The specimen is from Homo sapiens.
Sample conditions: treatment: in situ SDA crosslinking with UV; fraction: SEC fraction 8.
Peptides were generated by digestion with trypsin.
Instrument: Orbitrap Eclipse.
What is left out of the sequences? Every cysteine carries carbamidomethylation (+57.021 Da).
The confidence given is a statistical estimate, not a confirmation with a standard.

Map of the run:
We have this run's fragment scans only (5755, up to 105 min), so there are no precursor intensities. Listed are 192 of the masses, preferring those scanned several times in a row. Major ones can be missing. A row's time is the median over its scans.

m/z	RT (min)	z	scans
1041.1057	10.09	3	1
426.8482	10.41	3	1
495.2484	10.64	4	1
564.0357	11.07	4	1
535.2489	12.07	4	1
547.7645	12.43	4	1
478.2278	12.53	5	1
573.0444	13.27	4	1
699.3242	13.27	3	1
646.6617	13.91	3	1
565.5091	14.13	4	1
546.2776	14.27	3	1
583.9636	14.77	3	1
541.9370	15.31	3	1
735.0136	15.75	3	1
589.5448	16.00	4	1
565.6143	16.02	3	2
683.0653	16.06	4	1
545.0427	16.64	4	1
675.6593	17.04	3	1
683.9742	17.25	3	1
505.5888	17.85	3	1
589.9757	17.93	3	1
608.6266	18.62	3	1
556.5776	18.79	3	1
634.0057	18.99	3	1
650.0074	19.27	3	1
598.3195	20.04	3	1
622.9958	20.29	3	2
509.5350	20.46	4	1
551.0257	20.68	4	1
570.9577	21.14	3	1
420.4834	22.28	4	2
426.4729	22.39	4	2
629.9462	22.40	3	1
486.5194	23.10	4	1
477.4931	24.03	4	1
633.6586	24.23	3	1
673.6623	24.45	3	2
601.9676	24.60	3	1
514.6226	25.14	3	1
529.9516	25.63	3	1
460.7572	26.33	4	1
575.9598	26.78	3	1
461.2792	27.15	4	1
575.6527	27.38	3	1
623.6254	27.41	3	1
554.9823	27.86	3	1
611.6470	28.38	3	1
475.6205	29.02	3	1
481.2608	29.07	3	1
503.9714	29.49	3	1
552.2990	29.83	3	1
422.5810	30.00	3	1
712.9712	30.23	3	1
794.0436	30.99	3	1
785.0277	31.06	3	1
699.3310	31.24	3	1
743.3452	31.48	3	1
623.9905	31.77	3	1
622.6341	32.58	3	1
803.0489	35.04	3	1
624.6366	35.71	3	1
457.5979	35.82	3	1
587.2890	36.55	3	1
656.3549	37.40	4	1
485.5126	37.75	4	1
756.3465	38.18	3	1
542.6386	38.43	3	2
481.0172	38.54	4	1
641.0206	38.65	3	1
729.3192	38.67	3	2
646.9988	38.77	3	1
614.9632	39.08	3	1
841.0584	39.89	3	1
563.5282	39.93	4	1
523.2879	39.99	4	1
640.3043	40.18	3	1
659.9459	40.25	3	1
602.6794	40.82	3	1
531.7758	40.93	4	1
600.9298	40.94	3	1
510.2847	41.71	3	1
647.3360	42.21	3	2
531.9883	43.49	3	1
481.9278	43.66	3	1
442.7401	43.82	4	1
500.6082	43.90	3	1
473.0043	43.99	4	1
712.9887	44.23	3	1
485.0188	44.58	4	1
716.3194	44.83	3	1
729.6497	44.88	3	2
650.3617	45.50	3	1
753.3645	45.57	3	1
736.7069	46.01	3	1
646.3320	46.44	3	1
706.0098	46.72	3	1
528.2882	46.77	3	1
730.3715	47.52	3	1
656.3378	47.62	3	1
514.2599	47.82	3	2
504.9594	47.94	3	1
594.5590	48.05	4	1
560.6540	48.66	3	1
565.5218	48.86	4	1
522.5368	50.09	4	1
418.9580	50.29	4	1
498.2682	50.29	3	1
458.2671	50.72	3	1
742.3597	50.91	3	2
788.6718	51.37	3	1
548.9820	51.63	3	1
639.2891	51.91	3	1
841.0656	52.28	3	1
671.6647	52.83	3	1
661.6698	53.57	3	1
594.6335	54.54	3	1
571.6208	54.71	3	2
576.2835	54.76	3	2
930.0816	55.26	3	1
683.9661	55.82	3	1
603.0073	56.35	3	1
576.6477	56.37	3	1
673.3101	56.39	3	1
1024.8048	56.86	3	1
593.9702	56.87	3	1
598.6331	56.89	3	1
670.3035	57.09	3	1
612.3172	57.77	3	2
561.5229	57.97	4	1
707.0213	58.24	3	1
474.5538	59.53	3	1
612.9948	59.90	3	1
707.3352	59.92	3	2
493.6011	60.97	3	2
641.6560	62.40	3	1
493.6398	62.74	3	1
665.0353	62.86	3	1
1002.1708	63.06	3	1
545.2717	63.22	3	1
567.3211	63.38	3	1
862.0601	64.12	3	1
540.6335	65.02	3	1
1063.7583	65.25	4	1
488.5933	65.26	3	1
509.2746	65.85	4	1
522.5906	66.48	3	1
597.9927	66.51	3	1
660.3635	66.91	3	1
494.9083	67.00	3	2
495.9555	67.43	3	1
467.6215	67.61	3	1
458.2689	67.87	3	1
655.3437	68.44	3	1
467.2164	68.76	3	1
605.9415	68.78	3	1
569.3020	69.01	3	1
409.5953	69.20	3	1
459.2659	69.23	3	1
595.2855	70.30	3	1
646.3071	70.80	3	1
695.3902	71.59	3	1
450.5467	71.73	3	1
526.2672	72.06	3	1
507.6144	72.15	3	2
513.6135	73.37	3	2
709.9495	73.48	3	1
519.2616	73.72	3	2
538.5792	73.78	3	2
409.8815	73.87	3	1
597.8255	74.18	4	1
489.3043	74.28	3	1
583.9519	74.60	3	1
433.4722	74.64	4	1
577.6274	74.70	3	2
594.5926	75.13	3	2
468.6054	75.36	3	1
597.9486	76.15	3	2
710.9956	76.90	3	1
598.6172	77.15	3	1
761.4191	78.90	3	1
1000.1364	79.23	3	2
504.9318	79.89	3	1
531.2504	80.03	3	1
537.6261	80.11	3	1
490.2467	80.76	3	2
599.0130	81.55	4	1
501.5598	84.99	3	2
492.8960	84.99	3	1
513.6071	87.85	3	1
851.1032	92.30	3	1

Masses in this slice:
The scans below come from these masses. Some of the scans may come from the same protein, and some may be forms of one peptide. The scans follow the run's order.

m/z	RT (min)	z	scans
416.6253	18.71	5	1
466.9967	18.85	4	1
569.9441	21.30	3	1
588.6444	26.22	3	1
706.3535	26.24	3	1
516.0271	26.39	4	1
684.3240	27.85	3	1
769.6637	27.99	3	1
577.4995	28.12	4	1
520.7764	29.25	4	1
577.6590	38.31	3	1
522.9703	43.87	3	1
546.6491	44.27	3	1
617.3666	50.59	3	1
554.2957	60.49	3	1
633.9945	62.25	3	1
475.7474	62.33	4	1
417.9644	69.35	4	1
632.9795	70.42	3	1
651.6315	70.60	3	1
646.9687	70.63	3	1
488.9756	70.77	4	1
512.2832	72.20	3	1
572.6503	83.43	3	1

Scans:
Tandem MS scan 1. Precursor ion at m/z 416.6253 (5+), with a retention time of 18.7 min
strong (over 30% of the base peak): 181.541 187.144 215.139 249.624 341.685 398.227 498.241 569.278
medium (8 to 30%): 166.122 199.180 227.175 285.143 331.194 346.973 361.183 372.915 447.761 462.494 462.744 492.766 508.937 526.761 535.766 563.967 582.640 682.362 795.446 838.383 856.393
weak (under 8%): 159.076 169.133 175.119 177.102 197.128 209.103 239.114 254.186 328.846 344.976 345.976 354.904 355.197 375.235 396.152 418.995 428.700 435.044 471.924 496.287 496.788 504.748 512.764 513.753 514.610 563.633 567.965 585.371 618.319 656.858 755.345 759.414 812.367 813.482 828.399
Peak annotations:
ion	m/z
y1 +R	175.119
y3 +GE	361.183
y4 +H	498.241
y4^2+	249.624
y5 +A	569.278
y5^2+	285.143
y6 +L	682.362
y6^2+	341.685
y7 +L	795.446
y7^2+	398.227
y8^2+ +V	447.761
y9^2+ +P	496.287
y9^3+	331.194
b2 +TI	215.139
y12-18^2+	656.858
b2-18	197.128
b4-18	355.197
b10-18^2+	535.766
a2	187.144
TG internal	159.076
LL-28 internal	199.180
AH internal	209.103
LL internal	227.175
TH internal	239.114
y9^2+ 13C	496.788
Top hit: TITGFQTHTTPVLLAHGER [confident, 99%]
Protein: 26S proteasome non-ATPase regulatory subunit 2 (PSMD2, Q13200)

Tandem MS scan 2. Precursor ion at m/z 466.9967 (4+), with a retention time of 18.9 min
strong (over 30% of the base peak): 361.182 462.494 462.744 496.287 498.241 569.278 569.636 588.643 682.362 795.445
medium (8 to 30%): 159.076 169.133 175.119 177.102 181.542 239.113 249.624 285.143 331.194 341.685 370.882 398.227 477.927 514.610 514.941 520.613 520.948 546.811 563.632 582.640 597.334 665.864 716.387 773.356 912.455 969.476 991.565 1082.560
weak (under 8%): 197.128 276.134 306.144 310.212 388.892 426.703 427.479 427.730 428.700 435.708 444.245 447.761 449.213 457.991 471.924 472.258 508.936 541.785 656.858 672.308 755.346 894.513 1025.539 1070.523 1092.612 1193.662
Relative to scan 1, this peptide measures about 214.13 Da lighter. Recurring here: that scan's y5^2+, y6, y6^2+, y7, y7^2+, y8^2+, y9^2+ and y9^3+.
Peak annotations:
ion	m/z
y1 +R	175.119
y3 +GE	361.182
y4 +H	498.241
y4^2+	249.624
y5 +A	569.278
y5^2+	285.143
y6 +L	682.362
y6^2+	341.685
y7 +L	795.445
y7^2+	398.227
y8 +V	894.513
y8^2+	447.761
y9 +P	991.565
y9^2+	496.287
y9^3+	331.194
y10 +T	1092.612
y10^2+	546.811
y11 +T	1193.662
y11^2+	597.334
y12^2+ +H	665.864
y12^3+	444.245
y13^2+ +T	716.387
y13^3+	477.927
y14^3+ +Q	520.613
y15^3+ +F	569.636
y15^4+	427.479
y16^3+ +G	588.643
b2 +TG	159.076
b3 +F	306.144
b6 +QTH	672.308
b7 +T	773.356
b10 +TPV	1070.523
y5-18^2+	276.134
y12-18^2+	656.858
b7-18	755.346
b8-18^2+	428.700
precursor-18^4+	462.494
precursor-17^4+	462.744
PV-28 internal	169.133
PV internal	197.128
TH internal	239.113
PVL internal	310.212
y15^4+ 13C	427.730
y14^3+ 13C	520.948
Top hit: TGFQTHTTPVLLAHGER [confident, 99%]
Protein: 26S proteasome non-ATPase regulatory subunit 2 (PSMD2, Q13200)

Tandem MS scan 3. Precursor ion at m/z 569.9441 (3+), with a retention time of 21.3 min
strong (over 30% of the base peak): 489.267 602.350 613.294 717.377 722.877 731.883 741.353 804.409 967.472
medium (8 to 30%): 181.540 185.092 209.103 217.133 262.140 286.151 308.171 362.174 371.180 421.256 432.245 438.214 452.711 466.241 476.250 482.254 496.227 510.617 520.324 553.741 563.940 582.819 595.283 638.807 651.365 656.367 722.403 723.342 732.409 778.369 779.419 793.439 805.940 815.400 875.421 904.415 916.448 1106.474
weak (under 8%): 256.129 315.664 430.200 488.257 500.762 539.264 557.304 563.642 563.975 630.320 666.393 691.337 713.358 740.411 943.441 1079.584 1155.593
Peak annotations:
ion	m/z
y2 +DK	262.140
y4 +GL	432.245
y5 +G	489.267
y6 +I	602.350
y7 +D	717.377
y8 +S	804.409
y9 +Y	967.472
b2 +ER	286.151
b5 +PTE	613.294
b6 +Q	741.353
b6^2+	371.180
b7 +Y	904.415
b7^2+	452.711
b8^2+ +S	496.227
b9 +D	1106.474
b9^2+	553.741
y10-18^2+	539.264
b4-18	466.241
b5-18	595.283
b6-18	723.342
b6-18^2+	362.174
a6	713.358
precursor-18^3+	563.940
Top hit: ERPTEQYSDIGGLDK [confident, 99%]
Protein: 26S proteasome regulatory subunit 6A (PSMC3, P17980)

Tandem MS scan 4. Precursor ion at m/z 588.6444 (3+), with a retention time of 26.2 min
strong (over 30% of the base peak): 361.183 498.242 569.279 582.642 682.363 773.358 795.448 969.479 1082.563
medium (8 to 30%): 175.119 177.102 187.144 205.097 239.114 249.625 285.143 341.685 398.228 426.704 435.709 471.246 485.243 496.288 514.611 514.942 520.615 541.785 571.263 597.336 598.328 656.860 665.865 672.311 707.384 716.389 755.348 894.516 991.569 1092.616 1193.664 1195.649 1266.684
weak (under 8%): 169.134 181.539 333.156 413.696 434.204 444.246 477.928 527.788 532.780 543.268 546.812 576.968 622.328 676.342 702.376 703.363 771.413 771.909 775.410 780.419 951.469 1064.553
Relative to scan 2, this peptide measures about 101.05 Da lighter. The peaks in common include scan 2's y10, y10^2+, y11, y11^2+, y12^2+, y13^2+, y13^3+ and y14^3+. Moved by the same mass: that scan's b3 to 205.097 (b2 here), b6 to 571.263 (b5 here), b7 to 672.311 (b6 here), b10 to 969.479 (b9 here).
Peak annotations:
ion	m/z
y1 +R	175.119
y3 +GE	361.183
y4 +H	498.242
y4^2+	249.625
y5 +A	569.279
y5^2+	285.143
y6 +L	682.363
y6^2+	341.685
y7 +L	795.448
y7^2+	398.228
y8 +V	894.516
y9 +P	991.569
y9^2+	496.288
y10 +T	1092.616
y10^2+	546.812
y11 +T	1193.664
y11^2+	597.336
y12^2+ +H	665.865
y13^2+ +T	716.389
y13^3+	477.928
y14^2+ +Q	780.419
y14^3+	520.615
b2 +GF	205.097
b3 +Q	333.156
b4 +T	434.204
b5 +H	571.263
b6 +T	672.311
b7 +T	773.358
b8^2+ +P	435.709
b9 +V	969.479
b9^2+	485.243
b10 +L	1082.563
b10^2+	541.785
b11 +L	1195.649
b11^2+	598.328
b12 +A	1266.684
b13^2+ +H	702.376
y12-18^2+	656.860
y13-18^2+	707.384
y14-18^2+	771.413
y14-17^2+	771.909
b7-18	755.348
b8-18^2+	426.704
b9-18	951.469
b10-18	1064.553
b10-18^2+	532.780
a2	177.102
a5	543.268
precursor-18^3+	582.642
TH internal	239.114
Top hit: GFQTHTTPVLLAHGER [confident, 99%]
Protein: 26S proteasome non-ATPase regulatory subunit 2 (PSMD2, Q13200)

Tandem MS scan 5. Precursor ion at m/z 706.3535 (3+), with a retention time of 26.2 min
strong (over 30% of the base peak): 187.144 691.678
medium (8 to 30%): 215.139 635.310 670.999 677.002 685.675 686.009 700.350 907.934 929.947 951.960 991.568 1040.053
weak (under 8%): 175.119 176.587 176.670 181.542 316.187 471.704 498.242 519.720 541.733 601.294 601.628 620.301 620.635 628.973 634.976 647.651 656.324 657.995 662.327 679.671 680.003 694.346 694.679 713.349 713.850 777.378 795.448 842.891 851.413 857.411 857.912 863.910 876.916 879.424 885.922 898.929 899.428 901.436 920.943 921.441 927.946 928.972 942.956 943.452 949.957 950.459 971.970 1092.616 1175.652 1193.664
Peak annotations: no ion series assigned
Top hit: no peptide assigned

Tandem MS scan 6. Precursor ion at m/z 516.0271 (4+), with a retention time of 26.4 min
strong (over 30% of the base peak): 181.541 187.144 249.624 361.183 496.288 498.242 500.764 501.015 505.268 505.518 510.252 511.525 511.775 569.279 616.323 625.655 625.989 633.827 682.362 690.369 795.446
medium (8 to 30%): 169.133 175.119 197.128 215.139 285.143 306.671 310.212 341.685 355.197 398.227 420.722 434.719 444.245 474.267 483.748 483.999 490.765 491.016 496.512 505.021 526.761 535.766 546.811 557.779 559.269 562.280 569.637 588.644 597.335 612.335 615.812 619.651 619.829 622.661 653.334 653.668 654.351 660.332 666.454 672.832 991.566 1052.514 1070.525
Peak annotations: no ion series assigned
Top hit: none found

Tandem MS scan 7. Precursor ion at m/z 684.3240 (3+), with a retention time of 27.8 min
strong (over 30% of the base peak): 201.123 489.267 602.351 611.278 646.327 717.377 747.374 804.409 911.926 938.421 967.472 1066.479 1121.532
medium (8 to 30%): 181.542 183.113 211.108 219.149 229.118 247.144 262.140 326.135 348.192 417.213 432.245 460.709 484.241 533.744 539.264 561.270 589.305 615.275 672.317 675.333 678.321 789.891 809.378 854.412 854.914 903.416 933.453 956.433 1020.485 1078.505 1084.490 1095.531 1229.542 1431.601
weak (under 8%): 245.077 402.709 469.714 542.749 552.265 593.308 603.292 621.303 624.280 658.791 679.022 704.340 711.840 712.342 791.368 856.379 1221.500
Compared with scan 3, this peptide measures about 343.14 Da heavier. Recurring here: that scan's y2, y4, y5, y6, y7, y8 and y9. Shifted by that mass, divided by the ion's charge: scan 3's b5 to 956.433 (b8 here), b6 to 1084.490 (b9 here), b6^2+ to 542.749 (b9^2+ here), b7^2+ to 624.280 (b10^2+ here).
Peak annotations:
ion	m/z
y2 +DK	262.140
y4 +GL	432.245
y5 +G	489.267
y6 +I	602.351
y7 +D	717.377
y8 +S	804.409
y8^2+	402.709
y9 +Y	967.472
y9^2+	484.241
y10 +Q	1095.531
y13^2+ +PTE	711.840
y14^2+ +R	789.891
y15^2+ +E	854.412
y16^2+ +D	911.926
b2 +EV	229.118
b8	956.433
b9 +Q	1084.490
b9^2+	542.749
b10^2+ +Y	624.280
y10-17	1078.505
y10-18^2+	539.264
y16-17^2+	903.416
b2-18	211.108
b3-18	326.135
b5-18	611.278
b7-18	809.378
b8-18	938.421
b8-18^2+	469.714
b9-18	1066.479
b9-18^2+	533.744
b10-18	1229.542
b10-18^2+	615.275
b11-18^2+	658.791
b12-18	1431.601
a2	201.123
precursor-18^3+	678.321
DE internal	245.077
y13^2+ 13C	712.342
y15^2+ 13C	854.914
Top hit: EVDERPTEQYSDIGGLDK [confident, 99%]
Protein: 26S proteasome regulatory subunit 6A (PSMC3, P17980)

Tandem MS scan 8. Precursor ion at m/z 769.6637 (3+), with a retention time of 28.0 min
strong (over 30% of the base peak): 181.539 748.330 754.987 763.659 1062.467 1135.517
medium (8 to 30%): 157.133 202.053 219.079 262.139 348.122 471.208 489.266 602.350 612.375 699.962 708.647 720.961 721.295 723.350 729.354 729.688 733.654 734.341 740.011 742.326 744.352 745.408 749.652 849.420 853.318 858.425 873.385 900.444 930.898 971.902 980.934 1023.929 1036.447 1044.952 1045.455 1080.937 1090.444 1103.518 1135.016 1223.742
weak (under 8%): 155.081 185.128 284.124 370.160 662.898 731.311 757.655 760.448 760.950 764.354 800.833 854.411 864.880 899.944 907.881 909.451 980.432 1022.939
Peak annotations:
ion	m/z
y2 +DK	262.139
y5 +GGL	489.266
y6 +I	602.350
y15^2+	873.385
y16^2+ +D	930.898
y17^2+ +V	980.432
y18^2+ +E	1044.952
b2 +AM[+15.9949]	219.079
b3 +E	348.122
b9	1045.455
b14^2+	853.318
b19^2+	1080.937
y18-17^2+	1036.447
b2-64	155.081
b3-64	284.124
precursor-64^3+	748.330
precursor-18^3+	763.659
y17^2+ 13C	980.934
Top hit: AM[+15.9949]EVDERPTEQYSDIGGLDK plus a calcium ion in place of two protons (+37.947 Da), site not determined [tentative, 40%]
Protein: 26S proteasome regulatory subunit 6A (PSMC3, P17980), if the peptide is right

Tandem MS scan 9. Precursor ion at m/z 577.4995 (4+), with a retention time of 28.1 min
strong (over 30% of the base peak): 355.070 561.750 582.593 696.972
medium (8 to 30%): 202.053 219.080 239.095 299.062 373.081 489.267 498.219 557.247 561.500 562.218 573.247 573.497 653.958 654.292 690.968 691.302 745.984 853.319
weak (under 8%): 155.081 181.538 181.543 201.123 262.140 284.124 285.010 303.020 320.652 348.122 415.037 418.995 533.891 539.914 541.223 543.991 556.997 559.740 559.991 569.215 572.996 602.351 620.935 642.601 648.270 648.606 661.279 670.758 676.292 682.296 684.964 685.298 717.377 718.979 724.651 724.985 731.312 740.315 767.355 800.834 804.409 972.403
Against scan 7, the neutral mass is about 256.02 Da heavier. Recurring here: that scan's y2, y5, y6, y7 and y8. Shifted by that mass, divided by the ion's charge: scan 7's b9^2+ to 670.758 (b11^2+ here).
Peak annotations:
ion	m/z
y2 +DK	262.140
y5 +GGL	489.267
y6 +I	602.351
y7 +D	717.377
y8 +S	804.409
y15^3+	582.593
y16^3+ +D	620.935
y17^3+ +V	653.958
y18^3+ +E	696.972
y19^3+ +M[+15.9949]	745.984
y19^4+	559.740
b2 +AM[+15.9949]	219.080
b3 +E	348.122
b5 +VD	562.218
b11^2+	670.758
b14^2+ +YSD	853.319
b2-64	155.081
b3-64	284.124
b5-64	498.219
precursor-64^4+	561.500
precursor-18^4+	572.996
precursor-17^4+	573.247
y19^4+ 13C	559.991
precursor-64^4+ 13C	561.750
precursor-17^4+ 13C	573.497
y17^3+ 13C	654.292
Top hit: AM[+15.9949]EVDERPTEQYSDIGGLDK plus a calcium ion in place of two protons (+37.947 Da), site not determined [fairly confident, 90%]
Protein: 26S proteasome regulatory subunit 6A (PSMC3, P17980)

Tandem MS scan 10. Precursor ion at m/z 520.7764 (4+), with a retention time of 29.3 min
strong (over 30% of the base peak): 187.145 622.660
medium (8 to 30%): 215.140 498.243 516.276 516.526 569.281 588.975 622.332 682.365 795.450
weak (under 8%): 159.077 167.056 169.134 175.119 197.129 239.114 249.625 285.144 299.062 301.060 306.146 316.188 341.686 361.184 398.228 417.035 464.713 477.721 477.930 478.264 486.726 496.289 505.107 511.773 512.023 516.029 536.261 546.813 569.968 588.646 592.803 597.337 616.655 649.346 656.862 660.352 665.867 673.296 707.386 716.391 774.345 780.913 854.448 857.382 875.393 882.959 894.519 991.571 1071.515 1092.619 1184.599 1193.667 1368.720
Against scan 1, the neutral mass is about 0.99 Da heavier. Recurring here: scan 1's y4^2+, y5, y5^2+, y6, y6^2+, y7, y7^2+ and y9^2+.
Peak annotations:
ion	m/z
y1 +R	175.119
y3 +GE	361.184
y4 +H	498.243
y4^2+	249.625
y5 +A	569.281
y5^2+	285.144
y6 +L	682.365
y6^2+	341.686
y7 +L	795.450
y7^2+	398.228
y8 +V	894.519
y9 +P	991.571
y9^2+	496.289
y10 +T	1092.619
y10^2+	546.813
y11 +T	1193.667
y11^2+	597.337
y12^2+ +H	665.867
y13^2+ +T	716.391
y13^3+	477.930
y14^2+ +Q[+0.9840]	780.913
y15^2+ +F	854.448
y15^3+	569.968
y16^2+ +G	882.959
y16^3+	588.975
y17^3+ +T	622.660
y18^3+ +I	660.352
b2 +TI	215.140
b3 +T	316.188
y12-18^2+	656.862
y13-18^2+	707.386
b2-18	197.129
b10-18	1071.515
b10-18^2+	536.261
a2	187.145
precursor-18^4+	516.276
precursor-17^4+	516.526
TG internal	159.077
TH internal	239.114
TGF internal	306.146
y13^3+ 13C	478.264
Top hit: TITGFQ[+0.9840]THTTPVLLAHGER [confident, 99%]
Protein: 26S proteasome non-ATPase regulatory subunit 2 (PSMD2, Q13200)

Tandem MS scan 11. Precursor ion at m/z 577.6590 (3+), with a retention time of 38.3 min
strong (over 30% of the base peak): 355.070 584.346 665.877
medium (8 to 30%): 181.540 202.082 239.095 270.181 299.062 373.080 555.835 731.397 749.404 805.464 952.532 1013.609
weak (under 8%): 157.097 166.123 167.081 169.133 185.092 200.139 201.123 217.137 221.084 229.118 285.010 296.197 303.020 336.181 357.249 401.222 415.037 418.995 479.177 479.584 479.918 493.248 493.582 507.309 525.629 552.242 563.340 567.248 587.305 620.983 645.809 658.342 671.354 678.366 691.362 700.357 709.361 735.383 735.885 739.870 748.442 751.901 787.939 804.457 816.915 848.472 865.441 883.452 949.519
Peak annotations:
ion	m/z
y10	1013.609
y10^2+	507.309
y11^2+ +P	555.835
y12^2+ +G	584.346
y13^2+ +Y	665.877
y14^2+ +M	731.397
y15^2+ +L	787.939
y15^3+	525.629
b2 +GV	157.097
b3 +L	270.181
b4 +M	401.222
Top hit: GVLMYGPPGTGKTLLAR [fairly confident, 90%]
Protein: 26S proteasome regulatory subunit 6A (PSMC3, P17980)

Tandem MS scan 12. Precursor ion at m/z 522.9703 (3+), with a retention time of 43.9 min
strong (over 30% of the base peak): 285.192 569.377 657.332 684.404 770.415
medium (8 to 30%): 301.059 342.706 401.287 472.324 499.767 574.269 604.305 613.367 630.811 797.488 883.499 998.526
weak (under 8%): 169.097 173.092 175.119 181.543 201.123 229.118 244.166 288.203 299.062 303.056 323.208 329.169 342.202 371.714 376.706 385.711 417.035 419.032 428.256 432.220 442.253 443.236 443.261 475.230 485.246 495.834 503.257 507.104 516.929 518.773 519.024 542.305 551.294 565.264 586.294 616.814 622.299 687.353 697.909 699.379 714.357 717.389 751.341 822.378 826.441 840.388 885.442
Peak annotations:
ion	m/z
y1 +R	175.119
y2 +L	288.203
y3 +L	401.287
y4 +A	472.324
y5 +P	569.377
y5^2+	285.192
y6 +D	684.404
y6^2+	342.706
y7 +L	797.488
y12^2+	697.909
b2 +AT	173.092
b4 +NR	443.236
b5 +V	542.305
b6 +D	657.332
b6^2+	329.169
b7 +I	770.415
b7^2+	385.711
b8 +L	883.499
b8^2+	442.253
b9 +D	998.526
b9^2+	499.767
b7-18^2+	376.706
PA internal	169.097
DI-28 internal	201.123
DI internal	229.118
DIL internal	342.202
NRVD internal	485.246
Top hit: ATNRVDILDPALLR [confident, 99%]
Protein: 26S proteasome regulatory subunit 6A (PSMC3, P17980)

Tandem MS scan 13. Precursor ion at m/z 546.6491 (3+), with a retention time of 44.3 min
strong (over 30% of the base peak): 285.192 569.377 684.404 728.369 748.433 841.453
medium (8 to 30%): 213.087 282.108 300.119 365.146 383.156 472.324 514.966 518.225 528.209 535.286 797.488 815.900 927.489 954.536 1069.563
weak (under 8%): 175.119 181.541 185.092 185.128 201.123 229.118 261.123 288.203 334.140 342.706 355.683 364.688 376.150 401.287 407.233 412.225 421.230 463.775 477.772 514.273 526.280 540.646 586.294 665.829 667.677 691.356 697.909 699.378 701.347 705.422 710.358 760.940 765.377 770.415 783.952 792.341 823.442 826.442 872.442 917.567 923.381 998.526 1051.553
Relative to scan 12, this peptide measures about 71.04 Da heavier. The peaks in common include scan 12's y3, y4, y5, y5^2+, y6, y6^2+, y7 and y12^2+. Shifted by that mass, divided by the ion's charge: scan 12's b4 to 514.273 (b5 here), b6 to 728.369 (b7 here), b6^2+ to 364.688 (b7^2+ here), b7 to 841.453 (b8 here), b7^2+ to 421.230 (b8^2+ here).
Peak annotations:
ion	m/z
y1 +R	175.119
y2 +L	288.203
y3 +L	401.287
y4 +A	472.324
y5 +P	569.377
y5^2+	285.192
y6 +D	684.404
y6^2+	342.706
y7 +L	797.488
y12^2+	697.909
y13^2+ +T	748.433
y14^2+ +A	783.952
b5	514.273
b7 +VD	728.369
b7^2+	364.688
b8 +I	841.453
b8^2+	421.230
b9 +L	954.536
b9^2+	477.772
b10 +D	1069.563
b10^2+	535.286
b7-18	710.358
b7-18^2+	355.683
b8-18	823.442
b8-18^2+	412.225
b10-18	1051.553
b10-18^2+	526.280
precursor-18^3+	540.646
DP-28 internal	185.092
AL internal	185.128
DI-28 internal	201.123
DP internal	213.087
DI internal	229.118
Top hit: AATNRVDILDPALLR [confident, 99%]
Protein: 26S proteasome regulatory subunit 6A (PSMC3, P17980)

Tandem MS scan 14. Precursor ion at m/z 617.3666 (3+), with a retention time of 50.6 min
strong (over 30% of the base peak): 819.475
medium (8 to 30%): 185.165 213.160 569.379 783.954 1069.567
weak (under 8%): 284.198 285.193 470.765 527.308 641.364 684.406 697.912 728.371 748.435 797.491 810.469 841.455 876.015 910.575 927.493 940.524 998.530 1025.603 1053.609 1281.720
Compared with scan 13, this peptide measures about 212.15 Da heavier. The peaks in common include scan 13's y5, y5^2+, y6, y7, y12^2+, y13^2+ and y14^2+. Shifted by that mass, divided by the ion's charge: scan 13's b7 to 940.524 (b9 here), b7^2+ to 470.765 (b9^2+ here), b8 to 1053.609 (b10 here), b8^2+ to 527.308 (b10^2+ here), b10 to 1281.720 (b12 here).
Peak annotations:
ion	m/z
y5	569.379
y5^2+	285.193
y6 +D	684.406
y7 +L	797.491
y8 +I	910.575
y9 +D	1025.603
y12^2+ +NRV	697.912
y13^2+ +T	748.435
y14^2+ +A	783.954
y15^2+ +A	819.475
y16^2+ +I	876.015
b2 +VI	213.160
b3 +A	284.198
b9	940.524
b9^2+	470.765
b10 +I	1053.609
b10^2+	527.308
b12 +LD	1281.720
b12^2+	641.364
y15-18^2+	810.469
a2	185.165
Top hit: VIAATNRVDILDPALLR [confident, 99%]
Protein: 26S proteasome regulatory subunit 6A (PSMC3, P17980)

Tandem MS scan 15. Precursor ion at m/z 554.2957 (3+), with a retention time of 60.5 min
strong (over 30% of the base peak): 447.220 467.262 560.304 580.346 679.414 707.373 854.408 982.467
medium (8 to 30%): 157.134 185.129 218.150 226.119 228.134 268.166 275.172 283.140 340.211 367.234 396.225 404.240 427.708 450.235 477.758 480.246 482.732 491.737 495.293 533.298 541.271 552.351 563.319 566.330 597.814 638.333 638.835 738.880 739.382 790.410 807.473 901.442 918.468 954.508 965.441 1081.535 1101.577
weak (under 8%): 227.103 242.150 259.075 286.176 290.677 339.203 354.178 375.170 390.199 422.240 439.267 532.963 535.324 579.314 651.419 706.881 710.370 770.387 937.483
Peak annotations:
ion	m/z
y2 +AK	218.150
y3 +G	275.172
y4 +D	390.199
y5 +G	447.220
y6 +I	560.304
y7 +F	707.373
y8 +M[+15.9949]	854.408
y8^2+	427.708
y9 +Q	982.467
y9^2+	491.737
y10 +V	1081.535
y10^2+	541.271
y11^2+ +L	597.814
y13^2+ +PQ	710.370
y14^2+ +G	738.880
b2 +LA	185.129
b3 +G	242.150
b4 +P	339.203
b5 +Q	467.262
b6 +L	580.346
b7 +V	679.414
b8 +Q	807.473
b9 +M[+15.9949]	954.508
b10 +F	1101.577
y8-64	790.410
y9-64	918.468
y9-17	965.441
y9-18^2+	482.732
y14-64^2+	706.881
b5-17	450.235
b6-17	563.319
b9-17	937.483
a2	157.134
a5	439.267
a6	552.351
a7	651.419
precursor-64^3+	532.963
PQ internal	226.119
VQ internal	228.134
GPQ internal	283.140
AGPQ internal	354.178
VQM[+15.9949] internal	375.170
GPQL internal	396.225
PQLVQ internal	566.330
precursor-64^3+ 13C	533.298
y14^2+ 13C	739.382
Top hit: LAGPQLVQM[+15.9949]FIGDGAK [confident, 99%]
Protein: 26S proteasome regulatory subunit 6A (PSMC3, P17980)

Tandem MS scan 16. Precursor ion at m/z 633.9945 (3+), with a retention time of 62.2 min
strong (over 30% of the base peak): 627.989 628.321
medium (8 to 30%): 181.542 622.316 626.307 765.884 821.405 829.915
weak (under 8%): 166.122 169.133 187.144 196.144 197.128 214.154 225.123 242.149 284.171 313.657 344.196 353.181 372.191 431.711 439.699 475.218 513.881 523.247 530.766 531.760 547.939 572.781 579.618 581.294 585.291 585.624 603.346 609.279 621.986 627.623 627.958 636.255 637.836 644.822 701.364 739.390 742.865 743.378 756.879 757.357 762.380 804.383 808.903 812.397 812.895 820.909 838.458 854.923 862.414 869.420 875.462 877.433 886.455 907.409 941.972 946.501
Peak annotations:
ion	m/z
y2 +HK	284.171
y5 +PMN	626.307
y5^2+	313.657
y6 +L	739.390
y7 +V	838.458
y11^2+	644.822
y12^2+ +L	701.364
y13^2+ +E	765.884
y14^2+ +Q	829.915
y15^2+ +I	886.455
b2 +QI	242.149
b15^2+	877.433
y5-17	609.279
y13-18^2+	756.879
y14-18^2+	820.909
y14-17^2+	821.405
b2-17	225.123
b3-17	353.181
a2	214.154
precursor-18^3+	627.989
precursor-17^3+	628.321
Top hit: QIQELVEAIVLPMNHK + a calcium ion in place of two protons (+37.947 Da) (site open) [fairly confident, 90%]
Protein: 26S proteasome regulatory subunit 6A (PSMC3, P17980)

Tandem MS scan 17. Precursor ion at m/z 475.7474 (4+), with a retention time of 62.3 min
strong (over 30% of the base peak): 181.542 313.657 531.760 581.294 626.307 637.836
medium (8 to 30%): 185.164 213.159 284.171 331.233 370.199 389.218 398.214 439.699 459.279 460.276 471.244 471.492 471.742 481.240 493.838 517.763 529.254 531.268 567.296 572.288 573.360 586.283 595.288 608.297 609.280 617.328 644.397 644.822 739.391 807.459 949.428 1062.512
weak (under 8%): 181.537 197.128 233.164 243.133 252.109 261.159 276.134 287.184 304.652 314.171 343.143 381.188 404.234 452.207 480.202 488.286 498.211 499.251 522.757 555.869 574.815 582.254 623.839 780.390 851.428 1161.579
The same neutral mass as scan 16, in a different charge state and at about the same time. Recurring here: scan 16's y2, y5, y5^2+, y6 and y11^2+.
Peak annotations:
ion	m/z
y2 +HK	284.171
y3 +N	398.214
y4 +M	529.254
y5 +P	626.307
y5^2+	313.657
y6 +L	739.391
y6^2+	370.199
y10^2+	595.288
y11^2+ +V	644.822
b4	499.251
b8	949.428
b9 +I	1062.512
b10 +V	1161.579
y3-17	381.188
y5-17	609.280
y10-18^2+	586.283
b4-18	481.240
precursor-18^4+	471.244
precursor-17^4+	471.492
PMN internal	343.143
PMNH internal	480.202
precursor-17^4+ 13C	471.742
Top hit: QIQELVEAIVLPMNHK with a calcium ion in place of two protons (+37.947 Da) (unlocalised) [fairly confident, 90%]
Protein: 26S proteasome regulatory subunit 6A (PSMC3, P17980)

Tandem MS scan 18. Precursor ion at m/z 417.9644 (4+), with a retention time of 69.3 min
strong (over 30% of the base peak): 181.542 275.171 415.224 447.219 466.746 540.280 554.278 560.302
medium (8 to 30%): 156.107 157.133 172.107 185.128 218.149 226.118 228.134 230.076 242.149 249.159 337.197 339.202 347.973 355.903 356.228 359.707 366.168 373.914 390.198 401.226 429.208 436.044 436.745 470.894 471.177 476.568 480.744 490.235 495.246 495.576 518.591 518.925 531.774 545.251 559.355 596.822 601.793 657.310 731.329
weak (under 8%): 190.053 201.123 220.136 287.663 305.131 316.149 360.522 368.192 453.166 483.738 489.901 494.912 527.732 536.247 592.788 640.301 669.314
Peak annotations: no ion series assigned
Top hit: not identified

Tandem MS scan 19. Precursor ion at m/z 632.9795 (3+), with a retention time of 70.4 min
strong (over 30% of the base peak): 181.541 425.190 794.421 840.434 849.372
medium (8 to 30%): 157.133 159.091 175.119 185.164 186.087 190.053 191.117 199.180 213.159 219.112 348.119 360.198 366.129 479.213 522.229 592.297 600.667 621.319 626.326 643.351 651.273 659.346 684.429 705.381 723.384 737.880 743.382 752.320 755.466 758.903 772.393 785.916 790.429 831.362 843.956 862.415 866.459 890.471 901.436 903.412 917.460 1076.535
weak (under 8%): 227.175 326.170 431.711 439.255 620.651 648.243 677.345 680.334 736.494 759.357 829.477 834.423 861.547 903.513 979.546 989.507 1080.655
Peak annotations:
ion	m/z
y1 +R	175.119
y4 +YD[-18.0106]S	522.229
y5 +E	651.273
y6 +T	752.320
y7 +P	849.372
y7^2+	425.190
b3 +DSY	366.129
b4 +L	479.213
b5 +I	592.297
b6 +L	705.381
b7 +E	834.423
y7-18	831.362
b3-18	348.119
b8-18	917.460
Top hit: DSYLILETLPTEYD[-18.0106]SR [tentative, 60%]; alternatively DSYLILETLPTEYDS[-18.0106]R [doubtful, 25%]
Localization is not certain.
Protein: 26S proteasome regulatory subunit 6A (PSMC3, P17980)

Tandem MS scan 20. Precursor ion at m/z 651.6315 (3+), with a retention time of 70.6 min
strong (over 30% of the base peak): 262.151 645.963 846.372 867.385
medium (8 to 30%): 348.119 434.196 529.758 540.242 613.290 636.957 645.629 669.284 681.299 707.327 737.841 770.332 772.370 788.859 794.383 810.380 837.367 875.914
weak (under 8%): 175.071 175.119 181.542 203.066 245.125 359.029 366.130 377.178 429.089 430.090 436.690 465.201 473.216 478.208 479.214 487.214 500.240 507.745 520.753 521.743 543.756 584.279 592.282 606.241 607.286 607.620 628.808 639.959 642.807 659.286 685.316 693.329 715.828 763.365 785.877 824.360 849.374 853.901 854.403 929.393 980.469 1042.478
Peak annotations:
ion	m/z
y1 +R	175.119
y2 +S	262.151
y3 +D	377.178
y4 +Y	540.242
y5 +E	669.284
y6 +T	770.332
y7 +P	867.385
y7^2+	434.196
y8 +L	980.469
y11^2+ +LE[+37.9469]T	681.299
y12^2+ +I	737.841
y13^2+ +L	794.383
y14^2+ +Y	875.914
y14^3+	584.279
y15^3+ +S	613.290
b2 +DS	203.066
b3 +Y	366.130
b4 +L	479.214
y2-17	245.125
y7-18	849.374
y13-17^2+	785.877
b3-18	348.119
a2	175.071
precursor-18^3+	645.629
PTEYD internal	606.241
precursor-18^3+ 13C	645.963
Top hit: DSYLILETLPTEYDSR with a calcium ion in place of two protons (+37.947 Da) (unlocalised) [fairly confident, 90%]
Protein: 26S proteasome regulatory subunit 6A (PSMC3, P17980)

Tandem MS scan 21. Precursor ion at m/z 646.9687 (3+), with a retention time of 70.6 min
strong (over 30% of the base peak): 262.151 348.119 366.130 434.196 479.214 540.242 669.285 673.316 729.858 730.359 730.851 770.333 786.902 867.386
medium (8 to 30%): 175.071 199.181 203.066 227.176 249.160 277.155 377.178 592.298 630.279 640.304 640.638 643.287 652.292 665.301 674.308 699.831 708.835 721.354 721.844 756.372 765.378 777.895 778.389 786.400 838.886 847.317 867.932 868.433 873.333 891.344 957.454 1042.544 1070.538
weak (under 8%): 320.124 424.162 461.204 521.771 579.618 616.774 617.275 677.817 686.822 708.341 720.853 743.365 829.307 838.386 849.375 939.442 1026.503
Relative to scan 20, the neutral mass is about 13.99 Da lighter. The peaks in common include that scan's b4, y2, y3, y4, y5, y6, y7 and y7^2+. Moved by the same mass, divided by the ion's charge: that scan's y11^2+ to 674.308, y12^2+ to 730.851, y14^3+ to 579.618.
Peak annotations:
ion	m/z
y2 +SR	262.151
y3 +D	377.178
y4 +Y	540.242
y5 +E	669.285
y6 +T	770.333
y7 +P	867.386
y7^2+	434.196
y11^2+	674.308
y12^2+ +I	730.851
y14^3+ +YL	579.618
b2 +DS	203.066
b3 +Y	366.130
b4 +L	479.214
b5 +I	592.298
y7-18	849.375
y11-18^2+	665.301
y12-18^2+	721.844
y13-18^2+	778.389
b3-18	348.119
b4-18	461.204
a2	175.071
LI-28 internal	199.181
LI internal	227.176
YL-28 internal	249.160
YL internal	277.155
Top hit: DSYLILETLPTEYDSR plus an aluminium ion in place of three protons (+23.958 Da), site not determined [fairly confident, 90%]
Protein: 26S proteasome regulatory subunit 6A (PSMC3, P17980)

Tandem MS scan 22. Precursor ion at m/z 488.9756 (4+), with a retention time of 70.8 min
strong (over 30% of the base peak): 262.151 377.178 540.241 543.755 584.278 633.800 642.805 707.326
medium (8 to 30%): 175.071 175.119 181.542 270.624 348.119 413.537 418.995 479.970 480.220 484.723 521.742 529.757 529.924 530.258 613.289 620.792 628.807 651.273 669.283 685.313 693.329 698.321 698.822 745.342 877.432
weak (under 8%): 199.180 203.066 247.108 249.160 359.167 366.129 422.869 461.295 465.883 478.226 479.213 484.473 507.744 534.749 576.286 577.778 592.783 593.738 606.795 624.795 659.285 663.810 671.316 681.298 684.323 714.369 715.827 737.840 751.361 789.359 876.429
Same neutral mass as scan 20, at another charge and at about the same time. Shared peaks include that scan's b4, y1, y2, y3, y4, y5, y11^2+ and y12^2+.
Peak annotations:
ion	m/z
y1 +R	175.119
y2 +S	262.151
y3 +D	377.178
y4 +Y	540.241
y4^2+	270.624
y5 +E	669.283
y11^2+	681.298
y12^2+ +I	737.840
b2 +DS	203.066
b3 +Y	366.129
b4 +L	479.213
y3-18	359.167
y5-18	651.273
b3-18	348.119
a2	175.071
precursor-18^4+	484.473
precursor-17^4+	484.723
Top hit: DSYLILETLPTEYDSR plus a calcium ion in place of two protons (+37.947 Da), site not determined [fairly confident, 90%]
Protein: 26S proteasome regulatory subunit 6A (PSMC3, P17980)

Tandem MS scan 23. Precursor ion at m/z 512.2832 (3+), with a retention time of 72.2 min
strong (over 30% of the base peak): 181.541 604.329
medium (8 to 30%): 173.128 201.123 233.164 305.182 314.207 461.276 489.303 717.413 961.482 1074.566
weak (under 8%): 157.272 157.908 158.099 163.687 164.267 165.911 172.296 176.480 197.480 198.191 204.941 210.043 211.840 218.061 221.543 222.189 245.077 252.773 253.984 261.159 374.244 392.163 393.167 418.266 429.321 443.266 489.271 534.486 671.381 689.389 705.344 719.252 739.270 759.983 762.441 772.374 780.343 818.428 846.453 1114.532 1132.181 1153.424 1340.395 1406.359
Peak annotations:
ion	m/z
y3 +GTK	305.182
y4 +I	418.266
y5 +A	489.303
y6 +D	604.329
y7 +L	717.413
y8 +E	846.453
y9 +D	961.482
y10 +I	1074.566
b2 +SI	201.123
b3 +I	314.207
b4 +F	461.276
b6 +ID	689.389
b7 +E	818.428
b4-18	443.266
b6-18	671.381
a2	173.128
IF-28 internal	233.164
DE internal	245.077
IF internal	261.159
IIF internal	374.244
IFID internal	489.271
Top hit: SIIFIDELDAIGTK [confident, 99%]
Protein: 26S proteasome regulatory subunit 6A (PSMC3, P17980)

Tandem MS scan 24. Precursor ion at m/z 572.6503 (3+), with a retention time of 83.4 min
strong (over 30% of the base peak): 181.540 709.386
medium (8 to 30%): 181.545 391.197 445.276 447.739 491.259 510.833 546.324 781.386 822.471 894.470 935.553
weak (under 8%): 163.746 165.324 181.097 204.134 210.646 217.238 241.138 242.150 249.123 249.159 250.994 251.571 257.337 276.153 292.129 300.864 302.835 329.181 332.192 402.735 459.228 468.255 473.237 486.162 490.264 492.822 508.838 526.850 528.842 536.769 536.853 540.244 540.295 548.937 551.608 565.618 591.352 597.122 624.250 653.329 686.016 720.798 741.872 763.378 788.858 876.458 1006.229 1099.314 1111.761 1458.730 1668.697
Peak annotations:
ion	m/z
y2 +GK	204.134
y3 +Q	332.192
y4 +L	445.276
y5 +T	546.324
y6 +Y	709.386
y7 +L	822.471
y8 +L	935.553
b2 +YQ	292.129
b4 +TF	540.244
b5 +L	653.329
b6 +Q	781.386
b7 +L	894.470
y7-18^2+	402.735
b6-18	763.378
b7-18	876.458
QTFL internal	490.264
Top hit: YQTFLQLLYTLQGK [confident, 99%]
Protein: Outer kinetochore KNL1 complex subunit ZWINT (ZWINT, O95229)

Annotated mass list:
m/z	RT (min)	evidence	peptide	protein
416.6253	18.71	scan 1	TITGFQTHTTPVLLAHGER	PSMD2
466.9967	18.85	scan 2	TGFQTHTTPVLLAHGER	PSMD2
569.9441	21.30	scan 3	ERPTEQYSDIGGLDK	PSMC3
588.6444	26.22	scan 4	GFQTHTTPVLLAHGER	PSMD2
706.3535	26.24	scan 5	no label	-
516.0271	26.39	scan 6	no label	-
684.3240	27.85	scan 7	EVDERPTEQYSDIGGLDK	PSMC3
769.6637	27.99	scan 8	AM[+15.9949]EVDERPTEQYSDIGGLDK plus a calcium ion in place of two protons (+37.947 Da), site not determined (only a guess)	PSMC3, if the peptide is right
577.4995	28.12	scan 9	AM[+15.9949]EVDERPTEQYSDIGGLDK with a calcium ion in place of two protons (+37.947 Da) (unlocalised)	PSMC3
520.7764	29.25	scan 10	TITGFQ[+0.9840]THTTPVLLAHGER	PSMD2
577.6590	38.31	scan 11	GVLMYGPPGTGKTLLAR	PSMC3
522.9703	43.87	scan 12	ATNRVDILDPALLR	PSMC3
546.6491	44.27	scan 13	AATNRVDILDPALLR	PSMC3
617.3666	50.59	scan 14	VIAATNRVDILDPALLR	PSMC3
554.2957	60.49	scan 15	LAGPQLVQM[+15.9949]FIGDGAK	PSMC3
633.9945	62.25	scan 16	QIQELVEAIVLPMNHK plus a calcium ion in place of two protons (+37.947 Da), site not determined	PSMC3
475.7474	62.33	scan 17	QIQELVEAIVLPMNHK and a calcium ion in place of two protons (+37.947 Da), position not fixed by the fragments	PSMC3
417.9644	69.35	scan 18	no label	-
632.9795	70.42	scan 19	DSYLILETLPTEYD[-18.0106]SR (site uncertain)	PSMC3
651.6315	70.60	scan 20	DSYLILETLPTEYDSR, carrying a calcium ion in place of two protons (+37.947 Da) at an undetermined site	PSMC3
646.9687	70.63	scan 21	DSYLILETLPTEYDSR + an aluminium ion in place of three protons (+23.958 Da) (site open)	PSMC3
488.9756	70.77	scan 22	DSYLILETLPTEYDSR plus a calcium ion in place of two protons (+37.947 Da), site not determined	PSMC3
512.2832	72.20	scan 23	SIIFIDELDAIGTK	PSMC3
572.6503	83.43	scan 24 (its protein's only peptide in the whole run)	YQTFLQLLYTLQGK	ZWINT (rests on one peptide)

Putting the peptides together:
- Scans 1, 2, 4 and 10: 3 peptides of 26S proteasome non-ATPase regulatory subunit 2 (PSMD2, Q13200). These scans cover residues 861-879 of its 908 residues.
- Scans 3, 7, 9, 11, 12, 13, 14, 15, 16, 17, 19, 20, 21, 22 and 23: 11 peptides of 26S proteasome regulatory subunit 6A (PSMC3, P17980). These scans cover residues 156-171, 174-209, 222-238, 251-266, 281-294 and 328-344 of its 439 residues. Scan 8 may belong here too.